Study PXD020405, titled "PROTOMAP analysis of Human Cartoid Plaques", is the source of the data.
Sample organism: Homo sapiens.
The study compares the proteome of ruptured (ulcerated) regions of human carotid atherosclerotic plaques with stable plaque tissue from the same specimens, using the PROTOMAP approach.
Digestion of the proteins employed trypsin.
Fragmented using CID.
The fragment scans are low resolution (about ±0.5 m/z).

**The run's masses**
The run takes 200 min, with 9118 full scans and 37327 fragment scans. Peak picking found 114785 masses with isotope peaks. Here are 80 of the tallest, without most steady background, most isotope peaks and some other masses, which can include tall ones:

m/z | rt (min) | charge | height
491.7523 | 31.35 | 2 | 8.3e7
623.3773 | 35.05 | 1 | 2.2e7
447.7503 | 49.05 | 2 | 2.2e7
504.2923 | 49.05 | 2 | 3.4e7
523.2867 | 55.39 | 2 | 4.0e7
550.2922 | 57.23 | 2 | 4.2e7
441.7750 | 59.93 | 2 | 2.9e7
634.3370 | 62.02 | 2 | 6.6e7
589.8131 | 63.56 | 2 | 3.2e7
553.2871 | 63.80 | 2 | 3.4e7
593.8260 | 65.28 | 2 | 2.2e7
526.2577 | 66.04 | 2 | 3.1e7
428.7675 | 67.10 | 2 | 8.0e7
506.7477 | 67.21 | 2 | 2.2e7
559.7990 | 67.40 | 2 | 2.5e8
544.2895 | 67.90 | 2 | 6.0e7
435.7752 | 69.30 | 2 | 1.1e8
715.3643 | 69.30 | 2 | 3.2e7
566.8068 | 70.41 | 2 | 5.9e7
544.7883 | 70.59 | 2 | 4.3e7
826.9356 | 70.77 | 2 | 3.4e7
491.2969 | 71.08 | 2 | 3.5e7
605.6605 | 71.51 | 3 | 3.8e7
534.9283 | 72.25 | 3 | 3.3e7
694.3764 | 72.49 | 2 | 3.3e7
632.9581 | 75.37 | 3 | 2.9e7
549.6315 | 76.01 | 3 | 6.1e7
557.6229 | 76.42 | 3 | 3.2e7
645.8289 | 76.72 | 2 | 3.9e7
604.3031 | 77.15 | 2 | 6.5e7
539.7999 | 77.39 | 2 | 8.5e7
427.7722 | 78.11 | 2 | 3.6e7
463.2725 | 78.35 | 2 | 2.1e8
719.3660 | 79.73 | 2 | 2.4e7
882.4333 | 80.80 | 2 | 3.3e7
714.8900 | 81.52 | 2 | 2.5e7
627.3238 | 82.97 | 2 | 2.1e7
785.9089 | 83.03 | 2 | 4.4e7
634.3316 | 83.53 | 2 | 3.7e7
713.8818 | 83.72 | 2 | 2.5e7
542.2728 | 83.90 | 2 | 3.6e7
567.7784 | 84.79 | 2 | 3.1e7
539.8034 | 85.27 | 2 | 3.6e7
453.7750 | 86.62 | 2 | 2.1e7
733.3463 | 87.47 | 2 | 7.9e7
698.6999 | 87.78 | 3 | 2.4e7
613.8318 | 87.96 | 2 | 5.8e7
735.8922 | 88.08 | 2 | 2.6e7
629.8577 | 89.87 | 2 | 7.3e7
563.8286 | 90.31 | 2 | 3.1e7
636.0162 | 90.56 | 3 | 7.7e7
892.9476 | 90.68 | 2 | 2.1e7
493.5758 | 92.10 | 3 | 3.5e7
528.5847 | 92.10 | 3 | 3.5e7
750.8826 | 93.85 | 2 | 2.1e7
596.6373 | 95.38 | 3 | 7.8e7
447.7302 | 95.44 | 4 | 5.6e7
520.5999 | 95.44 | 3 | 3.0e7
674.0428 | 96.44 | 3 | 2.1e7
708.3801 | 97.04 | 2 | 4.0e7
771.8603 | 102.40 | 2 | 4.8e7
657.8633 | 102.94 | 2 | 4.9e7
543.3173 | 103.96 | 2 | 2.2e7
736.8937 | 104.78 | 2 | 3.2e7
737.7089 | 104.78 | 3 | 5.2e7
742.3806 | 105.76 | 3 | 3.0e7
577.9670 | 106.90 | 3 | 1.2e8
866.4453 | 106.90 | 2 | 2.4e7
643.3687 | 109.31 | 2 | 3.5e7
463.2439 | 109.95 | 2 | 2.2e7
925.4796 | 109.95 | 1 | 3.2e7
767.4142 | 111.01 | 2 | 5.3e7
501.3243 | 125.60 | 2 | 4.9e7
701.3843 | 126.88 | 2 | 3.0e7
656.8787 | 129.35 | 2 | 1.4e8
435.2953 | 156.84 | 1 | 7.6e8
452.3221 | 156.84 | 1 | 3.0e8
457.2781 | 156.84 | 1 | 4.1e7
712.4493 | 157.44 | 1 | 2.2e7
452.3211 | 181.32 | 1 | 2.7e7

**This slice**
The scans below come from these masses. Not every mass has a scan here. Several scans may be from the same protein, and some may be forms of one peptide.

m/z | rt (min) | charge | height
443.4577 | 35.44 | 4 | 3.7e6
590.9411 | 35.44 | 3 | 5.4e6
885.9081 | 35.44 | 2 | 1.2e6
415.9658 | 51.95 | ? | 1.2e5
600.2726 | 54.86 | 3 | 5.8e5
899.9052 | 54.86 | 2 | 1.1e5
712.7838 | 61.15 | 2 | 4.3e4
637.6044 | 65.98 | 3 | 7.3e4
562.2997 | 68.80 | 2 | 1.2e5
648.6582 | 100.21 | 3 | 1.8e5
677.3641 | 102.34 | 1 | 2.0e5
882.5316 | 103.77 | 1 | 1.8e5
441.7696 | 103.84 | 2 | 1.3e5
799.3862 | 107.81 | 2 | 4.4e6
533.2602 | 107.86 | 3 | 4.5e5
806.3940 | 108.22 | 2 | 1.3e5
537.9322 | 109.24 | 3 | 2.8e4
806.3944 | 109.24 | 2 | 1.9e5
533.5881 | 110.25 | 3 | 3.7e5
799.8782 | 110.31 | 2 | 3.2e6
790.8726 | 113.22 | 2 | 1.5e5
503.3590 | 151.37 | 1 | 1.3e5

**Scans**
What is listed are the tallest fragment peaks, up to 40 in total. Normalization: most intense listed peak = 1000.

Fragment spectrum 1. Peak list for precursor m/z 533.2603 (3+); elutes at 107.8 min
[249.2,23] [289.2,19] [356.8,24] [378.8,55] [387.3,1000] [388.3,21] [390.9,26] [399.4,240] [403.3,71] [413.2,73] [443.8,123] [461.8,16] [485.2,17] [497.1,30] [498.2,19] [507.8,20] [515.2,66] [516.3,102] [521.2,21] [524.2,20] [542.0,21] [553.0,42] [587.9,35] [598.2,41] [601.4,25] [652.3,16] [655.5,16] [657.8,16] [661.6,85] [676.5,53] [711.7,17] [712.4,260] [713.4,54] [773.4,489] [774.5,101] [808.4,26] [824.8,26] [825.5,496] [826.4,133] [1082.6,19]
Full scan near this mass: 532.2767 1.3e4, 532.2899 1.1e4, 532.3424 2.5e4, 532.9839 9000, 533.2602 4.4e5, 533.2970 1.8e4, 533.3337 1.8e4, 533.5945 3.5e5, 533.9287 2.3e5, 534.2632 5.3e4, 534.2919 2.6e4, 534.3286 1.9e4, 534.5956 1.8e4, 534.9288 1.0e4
Peak assignments:
- a2, 249.2
- y3, 289.2
- y7++, 387.3
- y4, 403.3
- b6++, 413.2
- y8++, 443.8
- y5, 516.3
- b8++, 542.0
- y10++, 587.9
- y11++, 661.6
- y6, 676.5
- b5, 712.4
- b5 iso1, 713.4
- y7, 773.4
- y7 iso1, 774.5
- b6-NH3, 808.4
- b6, 825.5
- b6 iso1, 826.4
- b8, 1082.6
Assignment: IYFC[+57.0215]QIPC[+57.0215]LNGGR
Assignment confidence: 99%
From: Latent-transforming growth factor beta-binding protein 2 (LTBP2, Q14767)

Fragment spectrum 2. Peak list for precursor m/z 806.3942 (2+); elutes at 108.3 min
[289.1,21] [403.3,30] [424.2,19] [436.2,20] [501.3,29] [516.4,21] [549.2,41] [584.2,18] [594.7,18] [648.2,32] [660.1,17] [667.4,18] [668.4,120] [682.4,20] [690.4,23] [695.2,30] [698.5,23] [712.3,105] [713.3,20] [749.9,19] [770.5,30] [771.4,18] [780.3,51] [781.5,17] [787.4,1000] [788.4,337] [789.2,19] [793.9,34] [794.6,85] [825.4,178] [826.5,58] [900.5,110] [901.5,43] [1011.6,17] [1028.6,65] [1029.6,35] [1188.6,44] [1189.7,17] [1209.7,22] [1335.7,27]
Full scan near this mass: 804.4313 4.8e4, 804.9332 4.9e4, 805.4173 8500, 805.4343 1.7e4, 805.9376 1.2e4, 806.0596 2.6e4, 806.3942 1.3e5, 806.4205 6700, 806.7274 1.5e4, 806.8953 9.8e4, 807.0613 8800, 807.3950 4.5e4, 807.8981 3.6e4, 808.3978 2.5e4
Against scan 1, the neutral mass is about 14.01 Da heavier. The peaks in common include that scan's b5, b6, y3, y4 and y5. Shifted by that mass, divided by the ion's charge: that scan's y6 to 690.4, y7 to 787.4, y11++ to 668.4.
Peak assignments:
- y3, 289.1
- y4, 403.3
- b3, 424.2
- y5, 516.4
- y11++, 668.4
- y6, 690.4
- b5-NH3, 695.2
- b5, 712.3
- b5 iso1, 713.3
- y7-NH3, 770.5
- y7-NH3 iso1, 771.4
- y7, 787.4
- y7 iso1, 788.4
- b6, 825.4
- b6 iso1, 826.5
- y8, 900.5
- y8 iso1, 901.5
- y9, 1028.6
- y9 iso1, 1029.6
- y10, 1188.6
- y10 iso1, 1189.7
- b9, 1209.7
- y11, 1335.7
Assignment: IYFC[+57.0215]QIPC[+71.0371]LNGGR
Assignment confidence: 90%
From: Latent-transforming growth factor beta-binding protein 2 (LTBP2, Q14767)

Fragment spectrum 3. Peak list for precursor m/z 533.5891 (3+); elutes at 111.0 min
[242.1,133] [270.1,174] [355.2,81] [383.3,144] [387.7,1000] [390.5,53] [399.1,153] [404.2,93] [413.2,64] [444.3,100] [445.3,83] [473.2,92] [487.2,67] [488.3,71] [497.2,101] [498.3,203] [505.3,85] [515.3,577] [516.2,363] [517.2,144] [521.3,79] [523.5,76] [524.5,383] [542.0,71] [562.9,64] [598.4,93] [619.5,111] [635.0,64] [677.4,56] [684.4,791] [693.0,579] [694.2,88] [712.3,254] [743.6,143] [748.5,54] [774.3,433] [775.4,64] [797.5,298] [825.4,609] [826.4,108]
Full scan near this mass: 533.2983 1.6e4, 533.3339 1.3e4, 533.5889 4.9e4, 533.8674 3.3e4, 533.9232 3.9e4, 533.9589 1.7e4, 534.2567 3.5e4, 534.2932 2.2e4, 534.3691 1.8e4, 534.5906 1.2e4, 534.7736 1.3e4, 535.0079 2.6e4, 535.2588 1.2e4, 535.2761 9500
Compared with scan 1, the neutral mass is about 0.99 Da heavier. The peaks in common include scan 1's b5, b6, b6++, y7++ and y8++.
Peak assignments:
- y7++, 387.7
- y4, 404.2
- b6++, 413.2
- y8++, 444.3
- y5, 517.2
- b9++, 598.4
- y6, 677.4
- b11++, 684.4
- b5, 712.3
- y12++, 743.6
- y7, 774.3
- y7 iso1, 775.4
- b6, 825.4
- b6 iso1, 826.4
Assignment: IYFC[+57.0215]QIPC[+57.0215]LN[+0.9840]GGR
Assignment confidence: 95%
From: Latent-transforming growth factor beta-binding protein 2 (LTBP2, Q14767)

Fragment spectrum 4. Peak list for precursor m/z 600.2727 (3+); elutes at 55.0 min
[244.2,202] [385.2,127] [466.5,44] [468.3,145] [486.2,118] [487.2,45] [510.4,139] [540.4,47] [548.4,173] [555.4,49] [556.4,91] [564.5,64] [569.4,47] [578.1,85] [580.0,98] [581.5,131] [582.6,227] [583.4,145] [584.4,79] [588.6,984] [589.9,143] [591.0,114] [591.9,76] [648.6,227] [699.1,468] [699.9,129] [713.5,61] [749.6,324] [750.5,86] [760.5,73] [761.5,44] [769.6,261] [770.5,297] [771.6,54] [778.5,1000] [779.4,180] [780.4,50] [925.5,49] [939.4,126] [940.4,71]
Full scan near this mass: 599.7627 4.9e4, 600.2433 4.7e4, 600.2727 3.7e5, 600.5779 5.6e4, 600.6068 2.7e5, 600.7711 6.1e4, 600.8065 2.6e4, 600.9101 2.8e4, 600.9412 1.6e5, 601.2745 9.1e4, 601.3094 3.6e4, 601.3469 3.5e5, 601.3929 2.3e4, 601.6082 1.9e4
Peak assignments:
- y2, 244.2
- b4-H2O, 385.2
- b5-H2O, 486.2
- b5-H2O iso1, 487.2
- y10++, 510.4
- b11++, 555.4
- y12++, 648.6
- y13++, 699.1
- y14++, 749.6
- b15-H2O++, 769.6
- b15++, 778.5
Assignment: [+27.9949]-GDTTTLYSQGGHGHDPK
Assignment confidence: 35%
From: Latent-transforming growth factor beta-binding protein 2 (LTBP2, Q14767), if the peptide is right

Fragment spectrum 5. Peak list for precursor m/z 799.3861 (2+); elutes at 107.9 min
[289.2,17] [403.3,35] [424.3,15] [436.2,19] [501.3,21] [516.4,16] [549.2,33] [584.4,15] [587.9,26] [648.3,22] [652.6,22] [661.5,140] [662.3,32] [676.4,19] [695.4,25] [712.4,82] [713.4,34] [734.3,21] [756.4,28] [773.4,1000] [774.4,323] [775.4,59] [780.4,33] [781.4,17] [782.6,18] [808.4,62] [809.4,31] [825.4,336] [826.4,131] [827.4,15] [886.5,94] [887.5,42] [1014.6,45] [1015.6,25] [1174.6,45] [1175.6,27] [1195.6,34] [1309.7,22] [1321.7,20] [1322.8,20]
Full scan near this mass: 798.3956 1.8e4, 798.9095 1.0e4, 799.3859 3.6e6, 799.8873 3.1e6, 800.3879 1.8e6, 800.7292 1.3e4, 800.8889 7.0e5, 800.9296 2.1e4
The same neutral mass as scan 1, at another charge and at about the same time. Shared peaks include that scan's b6, y3, y4, y5, y6, y7, y10++ and y11++.
Peak assignments:
- y3, 289.2
- y4, 403.3
- b3, 424.3
- y5, 516.4
- b4, 584.4
- y10++, 587.9
- y11++, 661.5
- y6, 676.4
- b5-NH3, 695.4
- b5, 712.4
- b5 iso1, 713.4
- y7-NH3, 756.4
- y7, 773.4
- y7 iso1, 774.4
- b6-NH3, 808.4
- b6-NH3 iso1, 809.4
- b6, 825.4
- b6 iso1, 826.4
- y8, 886.5
- y8 iso1, 887.5
- y9, 1014.6
- y9 iso1, 1015.6
- y10, 1174.6
- y10 iso1, 1175.6
- b9, 1195.6
- b10, 1309.7
Assignment: IYFC[+57.0215]QIPC[+57.0215]LNGGR
Assignment confidence: 99%
From: Latent-transforming growth factor beta-binding protein 2 (LTBP2, Q14767)

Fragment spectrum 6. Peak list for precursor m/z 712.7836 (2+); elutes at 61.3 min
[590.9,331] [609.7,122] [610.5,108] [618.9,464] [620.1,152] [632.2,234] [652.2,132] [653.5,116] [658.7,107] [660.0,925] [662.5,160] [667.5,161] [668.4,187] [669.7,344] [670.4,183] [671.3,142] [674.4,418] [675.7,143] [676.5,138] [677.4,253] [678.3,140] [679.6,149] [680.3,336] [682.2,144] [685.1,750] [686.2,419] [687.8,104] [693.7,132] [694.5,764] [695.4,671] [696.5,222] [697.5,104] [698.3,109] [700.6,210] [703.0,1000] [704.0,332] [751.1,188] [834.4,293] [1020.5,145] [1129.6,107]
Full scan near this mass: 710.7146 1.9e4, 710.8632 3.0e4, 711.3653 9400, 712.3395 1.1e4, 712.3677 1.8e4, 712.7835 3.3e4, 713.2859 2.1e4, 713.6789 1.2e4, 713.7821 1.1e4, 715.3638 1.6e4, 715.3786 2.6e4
Peak assignments:
- y10++, 590.9
- y7, 674.4
- b5, 751.1
- y8, 834.4
- y9, 1020.5
Assignment: DEC[+57.0215]WC[+57.0215]PANSTGK
Assignment confidence: 90%
From: Latent-transforming growth factor beta-binding protein 2 (LTBP2, Q14767)

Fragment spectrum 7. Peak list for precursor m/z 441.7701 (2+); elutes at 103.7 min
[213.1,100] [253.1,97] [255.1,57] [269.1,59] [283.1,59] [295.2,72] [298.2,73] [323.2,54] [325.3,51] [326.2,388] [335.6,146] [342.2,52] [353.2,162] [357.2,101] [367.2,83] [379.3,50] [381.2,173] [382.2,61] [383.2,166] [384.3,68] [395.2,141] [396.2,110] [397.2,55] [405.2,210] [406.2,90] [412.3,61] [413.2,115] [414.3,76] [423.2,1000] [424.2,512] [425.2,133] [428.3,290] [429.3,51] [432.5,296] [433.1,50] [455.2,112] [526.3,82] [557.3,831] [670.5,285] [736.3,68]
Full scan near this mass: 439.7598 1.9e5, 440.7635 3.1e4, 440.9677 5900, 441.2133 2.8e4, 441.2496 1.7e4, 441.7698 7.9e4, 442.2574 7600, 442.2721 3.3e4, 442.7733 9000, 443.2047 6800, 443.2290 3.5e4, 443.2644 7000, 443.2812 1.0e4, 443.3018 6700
Peak assignments:
- b2, 213.1
- a3, 298.2
- b3, 326.2
- y3, 357.2
- y4, 428.3
- y4 iso1, 429.3
- b4, 455.2
- b5, 526.3
- y5, 557.3
- y6, 670.5
- b7, 736.3
Assignment: [+27.9949]-ALLEAPLK
Assignment confidence: 85%
From: Latent-transforming growth factor beta-binding protein 2 (LTBP2, Q14767)

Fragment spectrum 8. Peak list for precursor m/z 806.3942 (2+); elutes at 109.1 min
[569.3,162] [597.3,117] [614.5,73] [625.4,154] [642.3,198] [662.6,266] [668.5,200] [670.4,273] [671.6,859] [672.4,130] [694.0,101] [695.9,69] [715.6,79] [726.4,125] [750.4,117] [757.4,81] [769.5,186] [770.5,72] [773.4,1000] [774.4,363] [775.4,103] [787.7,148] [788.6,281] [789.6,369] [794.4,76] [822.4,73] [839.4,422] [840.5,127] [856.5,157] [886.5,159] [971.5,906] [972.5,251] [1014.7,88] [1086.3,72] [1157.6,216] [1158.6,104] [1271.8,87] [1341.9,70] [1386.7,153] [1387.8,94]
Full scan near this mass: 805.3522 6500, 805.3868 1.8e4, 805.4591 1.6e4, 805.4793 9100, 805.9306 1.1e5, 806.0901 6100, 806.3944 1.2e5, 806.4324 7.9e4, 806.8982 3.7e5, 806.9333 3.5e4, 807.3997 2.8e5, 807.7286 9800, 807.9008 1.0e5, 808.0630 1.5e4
Peak assignments:
- y11++, 668.5
- b5, 726.4
- y7, 773.4
- y7 iso1, 774.4
- b6-NH3, 822.4
- b6, 839.4
- b6 iso1, 840.5
- y8, 886.5
- y9, 1014.7
Assignment: IYFC[+71.0371]QIPC[+57.0215]LNGGR
Assignment confidence: 40%
From: Latent-transforming growth factor beta-binding protein 2 (LTBP2, Q14767), if the peptide is right

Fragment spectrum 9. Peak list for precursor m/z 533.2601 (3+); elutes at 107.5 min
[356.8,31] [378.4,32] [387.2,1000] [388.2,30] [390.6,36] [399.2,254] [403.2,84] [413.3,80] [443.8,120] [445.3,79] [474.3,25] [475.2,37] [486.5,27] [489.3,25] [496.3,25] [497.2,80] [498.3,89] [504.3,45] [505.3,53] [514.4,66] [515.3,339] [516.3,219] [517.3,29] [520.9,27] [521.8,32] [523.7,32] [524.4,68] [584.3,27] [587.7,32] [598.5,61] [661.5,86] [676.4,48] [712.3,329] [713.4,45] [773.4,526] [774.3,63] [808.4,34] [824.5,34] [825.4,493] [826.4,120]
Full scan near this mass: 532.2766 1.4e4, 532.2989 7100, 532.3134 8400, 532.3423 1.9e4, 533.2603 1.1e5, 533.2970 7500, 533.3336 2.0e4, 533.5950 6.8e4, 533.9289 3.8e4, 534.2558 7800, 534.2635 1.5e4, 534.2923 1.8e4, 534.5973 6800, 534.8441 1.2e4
Same precursor as scan 1 and at about the same time. The peaks in common include scan 1's b6++, y4, y5, y6, y7, y7++, y8++ and y11++.
Peak assignments:
- y7++, 387.2
- y4, 403.2
- b6++, 413.3
- y8++, 443.8
- y5-H2O, 498.3
- y5, 516.3
- y5 iso1, 517.3
- b4, 584.3
- y11++, 661.5
- y6, 676.4
- b5 or b12++, 712.3
- y7, 773.4
- y7 iso1, 774.3
- b6, 825.4
- b6 iso1, 826.4
Assignment: IYFC[+57.0215]QIPC[+57.0215]LNGGR
Assignment confidence: 99%
From: Latent-transforming growth factor beta-binding protein 2 (LTBP2, Q14767)

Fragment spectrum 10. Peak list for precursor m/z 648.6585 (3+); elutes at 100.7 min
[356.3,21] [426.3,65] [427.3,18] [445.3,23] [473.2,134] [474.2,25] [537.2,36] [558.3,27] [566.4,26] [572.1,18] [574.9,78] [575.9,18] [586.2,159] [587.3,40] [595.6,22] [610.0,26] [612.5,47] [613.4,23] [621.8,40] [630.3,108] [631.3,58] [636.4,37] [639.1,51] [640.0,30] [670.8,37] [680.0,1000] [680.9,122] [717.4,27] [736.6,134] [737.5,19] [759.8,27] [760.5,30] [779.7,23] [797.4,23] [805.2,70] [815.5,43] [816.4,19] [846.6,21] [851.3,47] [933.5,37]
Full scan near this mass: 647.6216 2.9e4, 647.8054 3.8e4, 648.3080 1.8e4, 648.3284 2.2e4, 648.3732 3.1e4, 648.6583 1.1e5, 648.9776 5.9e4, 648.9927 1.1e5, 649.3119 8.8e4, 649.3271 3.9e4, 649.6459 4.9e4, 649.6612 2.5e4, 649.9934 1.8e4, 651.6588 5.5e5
Peak assignments:
- y4, 426.3
- y4 iso1, 427.3
- a3, 445.3
- b3, 473.2
- b3 iso1, 474.2
- y10++, 574.9
- b4, 586.2
- b4 iso1, 587.3
- y12++, 680.0
- y13++, 736.6
- y14++, 805.2
Assignment: [+27.9949]-FC[+57.0215]HLPIPQPDREPPGR
Assignment confidence: 40%
From: Latent-transforming growth factor beta-binding protein 2 (LTBP2, Q14767), if the peptide is right

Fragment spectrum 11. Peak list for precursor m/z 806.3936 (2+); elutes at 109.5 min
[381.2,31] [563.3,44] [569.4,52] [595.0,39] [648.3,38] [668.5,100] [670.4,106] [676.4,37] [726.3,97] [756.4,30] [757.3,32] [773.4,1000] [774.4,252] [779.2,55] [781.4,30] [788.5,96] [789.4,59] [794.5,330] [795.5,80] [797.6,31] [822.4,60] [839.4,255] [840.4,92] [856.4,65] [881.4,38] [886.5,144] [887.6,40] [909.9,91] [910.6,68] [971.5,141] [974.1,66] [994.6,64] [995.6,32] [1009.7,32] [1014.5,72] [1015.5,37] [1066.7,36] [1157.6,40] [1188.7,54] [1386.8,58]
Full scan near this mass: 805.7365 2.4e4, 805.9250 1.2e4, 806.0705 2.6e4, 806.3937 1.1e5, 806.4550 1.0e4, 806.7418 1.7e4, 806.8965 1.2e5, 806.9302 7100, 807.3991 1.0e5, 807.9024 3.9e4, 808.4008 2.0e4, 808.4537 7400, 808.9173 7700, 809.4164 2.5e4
Relative to scan 1, the neutral mass is about 14.01 Da heavier. Recurring here: scan 1's y6 and y7. Moved by the same mass, divided by the ion's charge: scan 1's b5 to 726.3, b6 to 839.4, y10++ to 595.0, y11++ to 668.5.
Peak assignments:
- y10++, 595.0
- y11++, 668.5
- y6, 676.4
- b5, 726.3
- y7-NH3, 756.4
- y7, 773.4
- y7 iso1, 774.4
- precursor-H2O++, 797.6
- b6-NH3, 822.4
- b6, 839.4
- b6 iso1, 840.4
- y8, 886.5
- y8 iso1, 887.6
- y9, 1014.5
- y9 iso1, 1015.5
- y10, 1188.7
Assignment: IYFC[+71.0371]QIPC[+57.0215]LNGGR
Assignment confidence: 90%
From: Latent-transforming growth factor beta-binding protein 2 (LTBP2, Q14767)

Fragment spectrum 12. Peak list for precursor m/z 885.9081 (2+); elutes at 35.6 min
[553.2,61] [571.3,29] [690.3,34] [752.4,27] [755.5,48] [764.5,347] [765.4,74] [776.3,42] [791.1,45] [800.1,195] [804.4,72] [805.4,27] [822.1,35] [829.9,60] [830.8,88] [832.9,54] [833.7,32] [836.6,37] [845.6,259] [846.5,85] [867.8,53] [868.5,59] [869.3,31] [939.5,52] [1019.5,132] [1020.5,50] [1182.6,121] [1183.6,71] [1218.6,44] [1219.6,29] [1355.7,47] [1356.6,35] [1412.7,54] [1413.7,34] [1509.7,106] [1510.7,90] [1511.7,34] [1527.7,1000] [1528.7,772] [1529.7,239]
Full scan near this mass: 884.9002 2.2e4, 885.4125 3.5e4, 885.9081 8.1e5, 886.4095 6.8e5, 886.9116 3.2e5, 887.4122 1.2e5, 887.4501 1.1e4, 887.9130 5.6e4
Peak assignments:
- y5, 553.2
- b6-H2O, 571.3
- y6, 690.3
- b7, 752.4
- b15++, 764.5
- y15++, 800.1
- y8, 804.4
- y8 iso1, 805.4
- a9, 939.5
- y10, 1019.5
- y10 iso1, 1020.5
- y11, 1182.6
- y11 iso1, 1183.6
- b12, 1218.6
- b12 iso1, 1219.6
- b14, 1412.7
- b14 iso1, 1413.7
- b15-H2O, 1509.7
- b15-H2O iso1, 1510.7
- b15, 1527.7
- b15 iso1, 1528.7
Assignment: GDTTTLYSQGGHGHDPK
Assignment confidence: 99%
From: Latent-transforming growth factor beta-binding protein 2 (LTBP2, Q14767)

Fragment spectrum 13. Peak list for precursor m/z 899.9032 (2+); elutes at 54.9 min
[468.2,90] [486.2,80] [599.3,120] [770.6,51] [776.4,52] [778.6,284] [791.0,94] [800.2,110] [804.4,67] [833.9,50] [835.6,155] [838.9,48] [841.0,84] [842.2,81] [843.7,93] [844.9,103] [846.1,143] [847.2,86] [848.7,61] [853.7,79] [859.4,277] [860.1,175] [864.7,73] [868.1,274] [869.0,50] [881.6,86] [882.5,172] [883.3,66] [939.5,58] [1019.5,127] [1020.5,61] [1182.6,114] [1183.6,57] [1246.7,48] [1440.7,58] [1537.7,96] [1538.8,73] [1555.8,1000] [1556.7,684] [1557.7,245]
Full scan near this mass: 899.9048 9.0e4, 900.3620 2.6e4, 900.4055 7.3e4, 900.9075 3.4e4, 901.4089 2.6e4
Peak assignments:
- b5-H2O, 486.2
- b6-H2O, 599.3
- b15++, 778.6
- y15-H2O++, 791.0
- y15++, 800.2
- y8, 804.4
- y10, 1019.5
- y10 iso1, 1020.5
- y11, 1182.6
- y11 iso1, 1183.6
- b12, 1246.7
- b14, 1440.7
- b15-H2O, 1537.7
- b15, 1555.8
- b15 iso1, 1556.7
Assignment: [+27.9949]-GDTTTLYSQGGHGHDPK
Assignment confidence: 40%
From: Latent-transforming growth factor beta-binding protein 2 (LTBP2, Q14767), if the peptide is right

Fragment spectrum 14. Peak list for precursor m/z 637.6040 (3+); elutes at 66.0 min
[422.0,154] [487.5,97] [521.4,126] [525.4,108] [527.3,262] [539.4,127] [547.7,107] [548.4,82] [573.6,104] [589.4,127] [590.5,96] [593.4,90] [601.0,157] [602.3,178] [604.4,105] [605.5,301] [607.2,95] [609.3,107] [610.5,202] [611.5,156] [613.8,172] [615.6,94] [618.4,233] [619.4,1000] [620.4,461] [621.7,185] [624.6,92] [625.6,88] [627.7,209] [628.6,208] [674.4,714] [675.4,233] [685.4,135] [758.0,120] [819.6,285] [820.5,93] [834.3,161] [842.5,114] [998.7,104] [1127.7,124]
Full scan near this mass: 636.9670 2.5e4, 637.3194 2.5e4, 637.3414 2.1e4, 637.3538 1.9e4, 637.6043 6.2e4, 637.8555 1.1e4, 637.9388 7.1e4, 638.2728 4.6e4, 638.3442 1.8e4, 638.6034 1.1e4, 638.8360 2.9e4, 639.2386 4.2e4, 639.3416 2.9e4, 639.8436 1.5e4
Peak assignments:
- b4, 487.5
- b8++, 539.4
- b5, 602.3
- b9++, 619.4
- y7, 674.4
- y7 iso1, 675.4
- y14++, 819.6
- y8, 834.3
Assignment: C[+57.0215]IGRDEC[+57.0215]WC[+57.0215]PANSTGK
Assignment confidence: 90%
From: Latent-transforming growth factor beta-binding protein 2 (LTBP2, Q14767)

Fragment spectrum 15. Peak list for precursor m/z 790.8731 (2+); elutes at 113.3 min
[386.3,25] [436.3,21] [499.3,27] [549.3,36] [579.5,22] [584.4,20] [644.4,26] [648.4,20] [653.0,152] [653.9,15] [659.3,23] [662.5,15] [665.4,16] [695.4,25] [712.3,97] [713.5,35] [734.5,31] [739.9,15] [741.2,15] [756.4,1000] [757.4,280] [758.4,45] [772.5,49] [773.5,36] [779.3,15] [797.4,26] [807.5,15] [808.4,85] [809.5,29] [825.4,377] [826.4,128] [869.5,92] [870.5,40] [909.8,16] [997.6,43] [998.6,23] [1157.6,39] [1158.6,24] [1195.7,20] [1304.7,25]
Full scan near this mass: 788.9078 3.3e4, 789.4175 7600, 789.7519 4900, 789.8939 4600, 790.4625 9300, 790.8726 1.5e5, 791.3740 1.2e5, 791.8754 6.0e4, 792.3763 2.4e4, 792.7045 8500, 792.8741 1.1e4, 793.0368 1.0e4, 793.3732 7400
Against scan 5, the neutral mass is about 17.03 Da lighter. Shared peaks include that scan's b4, b5, b6 and b9. Moved by the same mass: that scan's y4 to 386.3, y5 to 499.3, y6 to 659.3, y7 to 756.4, y8 to 869.5.
Peak assignments:
- y4, 386.3
- y5, 499.3
- y10++, 579.5
- b4, 584.4
- y11++, 653.0
- y6, 659.3
- b5-NH3, 695.4
- b5, 712.3
- b5 iso1, 713.5
- y12++, 734.5
- y7, 756.4
- y7 iso1, 757.4
- a6, 797.4
- b6-H2O, 807.5
- b6-NH3, 808.4
- b6-NH3 iso1, 809.5
- b6, 825.4
- b6 iso1, 826.4
- y8, 869.5
- y8 iso1, 870.5
- y9, 997.6
- y9 iso1, 998.6
- y10, 1157.6
- y10 iso1, 1158.6
- b9, 1195.7
- y11, 1304.7
Assignment: IYFC[+57.0215]QIPC[+57.0215]LN[-17.0265]GGR
Assignment confidence: 70%
From: Latent-transforming growth factor beta-binding protein 2 (LTBP2, Q14767), if the peptide is right

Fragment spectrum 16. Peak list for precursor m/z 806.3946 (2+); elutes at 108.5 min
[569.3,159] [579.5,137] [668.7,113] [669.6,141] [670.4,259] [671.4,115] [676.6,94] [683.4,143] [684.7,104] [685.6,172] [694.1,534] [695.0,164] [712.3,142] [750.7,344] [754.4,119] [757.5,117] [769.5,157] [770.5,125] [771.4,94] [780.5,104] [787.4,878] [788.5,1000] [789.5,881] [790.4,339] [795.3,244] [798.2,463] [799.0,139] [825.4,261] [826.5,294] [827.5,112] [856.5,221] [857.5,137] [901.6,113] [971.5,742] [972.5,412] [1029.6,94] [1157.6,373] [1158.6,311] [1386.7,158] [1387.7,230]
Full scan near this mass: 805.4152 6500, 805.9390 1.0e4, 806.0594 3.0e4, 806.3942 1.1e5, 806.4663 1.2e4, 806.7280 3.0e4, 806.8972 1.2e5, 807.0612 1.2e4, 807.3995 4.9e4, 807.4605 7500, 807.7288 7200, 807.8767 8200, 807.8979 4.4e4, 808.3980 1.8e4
Peak assignments:
- b5, 712.3
- y7, 787.4
- b6, 825.4
Assignment: IYFC[+57.0215]QIPC[+71.0371]LNGGR
Assignment confidence: 30%
From: Latent-transforming growth factor beta-binding protein 2 (LTBP2, Q14767), if the peptide is right

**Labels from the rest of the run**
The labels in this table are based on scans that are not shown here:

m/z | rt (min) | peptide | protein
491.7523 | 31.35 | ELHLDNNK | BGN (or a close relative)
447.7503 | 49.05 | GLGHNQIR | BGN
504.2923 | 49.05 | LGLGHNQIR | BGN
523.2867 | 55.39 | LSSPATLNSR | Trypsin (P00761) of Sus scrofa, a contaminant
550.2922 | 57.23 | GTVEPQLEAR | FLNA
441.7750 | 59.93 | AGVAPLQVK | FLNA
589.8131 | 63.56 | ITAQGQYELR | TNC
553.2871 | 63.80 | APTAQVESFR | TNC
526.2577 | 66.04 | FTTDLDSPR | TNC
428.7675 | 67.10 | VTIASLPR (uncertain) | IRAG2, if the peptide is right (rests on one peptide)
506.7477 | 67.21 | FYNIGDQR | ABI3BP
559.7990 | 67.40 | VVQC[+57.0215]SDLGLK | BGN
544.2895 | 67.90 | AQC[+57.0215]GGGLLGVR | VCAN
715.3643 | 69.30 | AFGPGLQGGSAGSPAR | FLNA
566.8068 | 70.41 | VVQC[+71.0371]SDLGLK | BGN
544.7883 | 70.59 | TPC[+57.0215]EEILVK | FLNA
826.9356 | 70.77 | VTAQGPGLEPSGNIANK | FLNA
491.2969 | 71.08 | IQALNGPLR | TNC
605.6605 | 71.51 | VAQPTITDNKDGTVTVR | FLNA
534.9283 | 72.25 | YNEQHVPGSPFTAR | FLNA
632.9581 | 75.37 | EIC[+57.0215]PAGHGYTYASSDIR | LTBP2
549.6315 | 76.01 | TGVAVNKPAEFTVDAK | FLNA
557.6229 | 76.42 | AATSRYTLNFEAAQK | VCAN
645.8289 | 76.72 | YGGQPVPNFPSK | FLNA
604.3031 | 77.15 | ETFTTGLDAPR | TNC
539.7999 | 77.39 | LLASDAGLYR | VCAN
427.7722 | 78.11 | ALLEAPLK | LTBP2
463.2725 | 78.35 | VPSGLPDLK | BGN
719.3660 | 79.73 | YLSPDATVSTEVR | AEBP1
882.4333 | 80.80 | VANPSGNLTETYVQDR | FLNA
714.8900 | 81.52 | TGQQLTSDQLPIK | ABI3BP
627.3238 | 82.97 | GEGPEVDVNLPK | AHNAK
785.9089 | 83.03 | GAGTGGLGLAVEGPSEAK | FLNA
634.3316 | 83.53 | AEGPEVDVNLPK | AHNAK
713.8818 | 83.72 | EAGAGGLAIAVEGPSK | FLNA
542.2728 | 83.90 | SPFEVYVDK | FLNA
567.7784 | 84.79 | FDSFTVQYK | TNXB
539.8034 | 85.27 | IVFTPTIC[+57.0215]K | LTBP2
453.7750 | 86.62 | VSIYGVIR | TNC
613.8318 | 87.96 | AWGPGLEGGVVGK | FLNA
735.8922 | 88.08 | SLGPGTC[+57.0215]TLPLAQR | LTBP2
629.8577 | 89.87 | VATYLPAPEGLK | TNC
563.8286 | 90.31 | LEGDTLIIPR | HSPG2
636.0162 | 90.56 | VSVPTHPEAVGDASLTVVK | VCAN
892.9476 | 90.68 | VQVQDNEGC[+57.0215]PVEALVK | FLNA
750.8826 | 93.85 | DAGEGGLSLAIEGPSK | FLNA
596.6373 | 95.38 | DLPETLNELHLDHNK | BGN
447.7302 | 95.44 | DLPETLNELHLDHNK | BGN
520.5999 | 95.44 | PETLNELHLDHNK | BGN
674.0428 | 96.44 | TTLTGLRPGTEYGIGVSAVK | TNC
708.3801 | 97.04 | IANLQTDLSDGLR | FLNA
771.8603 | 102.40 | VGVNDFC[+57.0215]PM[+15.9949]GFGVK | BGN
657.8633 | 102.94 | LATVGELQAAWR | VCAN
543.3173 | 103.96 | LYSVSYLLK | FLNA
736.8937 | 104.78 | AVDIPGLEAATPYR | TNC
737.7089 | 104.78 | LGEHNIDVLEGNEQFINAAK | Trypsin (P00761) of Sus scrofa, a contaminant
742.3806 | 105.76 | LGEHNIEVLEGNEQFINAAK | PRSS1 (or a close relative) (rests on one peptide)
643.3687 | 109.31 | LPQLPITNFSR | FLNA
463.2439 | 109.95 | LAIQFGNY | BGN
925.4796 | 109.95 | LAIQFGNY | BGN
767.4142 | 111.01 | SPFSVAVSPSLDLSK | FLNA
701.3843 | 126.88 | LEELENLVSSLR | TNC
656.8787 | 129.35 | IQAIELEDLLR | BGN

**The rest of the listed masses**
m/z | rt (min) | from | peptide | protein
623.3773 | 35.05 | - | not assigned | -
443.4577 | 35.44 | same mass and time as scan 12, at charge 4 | GDTTTLYSQGGHGHDPK | LTBP2
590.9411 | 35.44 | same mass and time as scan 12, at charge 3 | GDTTTLYSQGGHGHDPK | LTBP2
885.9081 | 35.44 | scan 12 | GDTTTLYSQGGHGHDPK | LTBP2
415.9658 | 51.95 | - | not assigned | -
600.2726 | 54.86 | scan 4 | [+27.9949]-GDTTTLYSQGGHGHDPK (only a guess) | LTBP2, if the peptide is right
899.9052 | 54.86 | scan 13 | [+27.9949]-GDTTTLYSQGGHGHDPK (only a guess) | LTBP2, if the peptide is right
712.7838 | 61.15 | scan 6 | DEC[+57.0215]WC[+57.0215]PANSTGK | LTBP2
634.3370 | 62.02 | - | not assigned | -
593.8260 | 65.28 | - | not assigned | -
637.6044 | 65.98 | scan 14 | C[+57.0215]IGRDEC[+57.0215]WC[+57.0215]PANSTGK | LTBP2
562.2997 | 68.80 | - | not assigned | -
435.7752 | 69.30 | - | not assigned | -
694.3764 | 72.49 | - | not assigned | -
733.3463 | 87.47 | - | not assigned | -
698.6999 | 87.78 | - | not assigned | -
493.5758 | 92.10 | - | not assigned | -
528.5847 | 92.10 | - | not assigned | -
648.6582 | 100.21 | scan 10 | [+27.9949]-FC[+57.0215]HLPIPQPDREPPGR (only a guess) | LTBP2, if the peptide is right
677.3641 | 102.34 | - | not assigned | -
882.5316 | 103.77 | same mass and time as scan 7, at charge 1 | [+27.9949]-ALLEAPLK | LTBP2
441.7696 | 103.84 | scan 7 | [+27.9949]-ALLEAPLK | LTBP2
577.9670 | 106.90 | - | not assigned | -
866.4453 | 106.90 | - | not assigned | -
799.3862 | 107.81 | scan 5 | IYFC[+57.0215]QIPC[+57.0215]LNGGR | LTBP2
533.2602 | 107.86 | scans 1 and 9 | IYFC[+57.0215]QIPC[+57.0215]LNGGR | LTBP2
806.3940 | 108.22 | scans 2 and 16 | IYFC[+57.0215]QIPC[+71.0371]LNGGR | LTBP2
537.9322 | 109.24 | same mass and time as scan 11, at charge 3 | IYFC[+71.0371]QIPC[+57.0215]LNGGR | LTBP2
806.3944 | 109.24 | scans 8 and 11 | IYFC[+71.0371]QIPC[+57.0215]LNGGR | LTBP2
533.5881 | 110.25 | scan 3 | IYFC[+57.0215]QIPC[+57.0215]LN[+0.9840]GGR | LTBP2
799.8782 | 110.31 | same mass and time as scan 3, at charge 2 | IYFC[+57.0215]QIPC[+57.0215]LN[+0.9840]GGR | LTBP2
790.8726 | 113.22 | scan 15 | IYFC[+57.0215]QIPC[+57.0215]LN[-17.0265]GGR (uncertain) | LTBP2, if the peptide is right
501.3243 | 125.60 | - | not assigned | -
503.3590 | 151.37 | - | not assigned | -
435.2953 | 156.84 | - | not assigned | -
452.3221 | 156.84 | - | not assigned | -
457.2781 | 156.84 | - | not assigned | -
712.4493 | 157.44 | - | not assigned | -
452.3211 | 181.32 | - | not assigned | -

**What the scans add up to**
- Scans 1, 2, 3, 5, 6, 7, 9, 11, 12 and 14: 5 peptides of Latent-transforming growth factor beta-binding protein 2 (LTBP2, Q14767). These scans cover residues 376-392, 397-425 and 447-454 of its 1821 residues. Scans 4, 8, 10, 13, 15 and 16 may belong here too.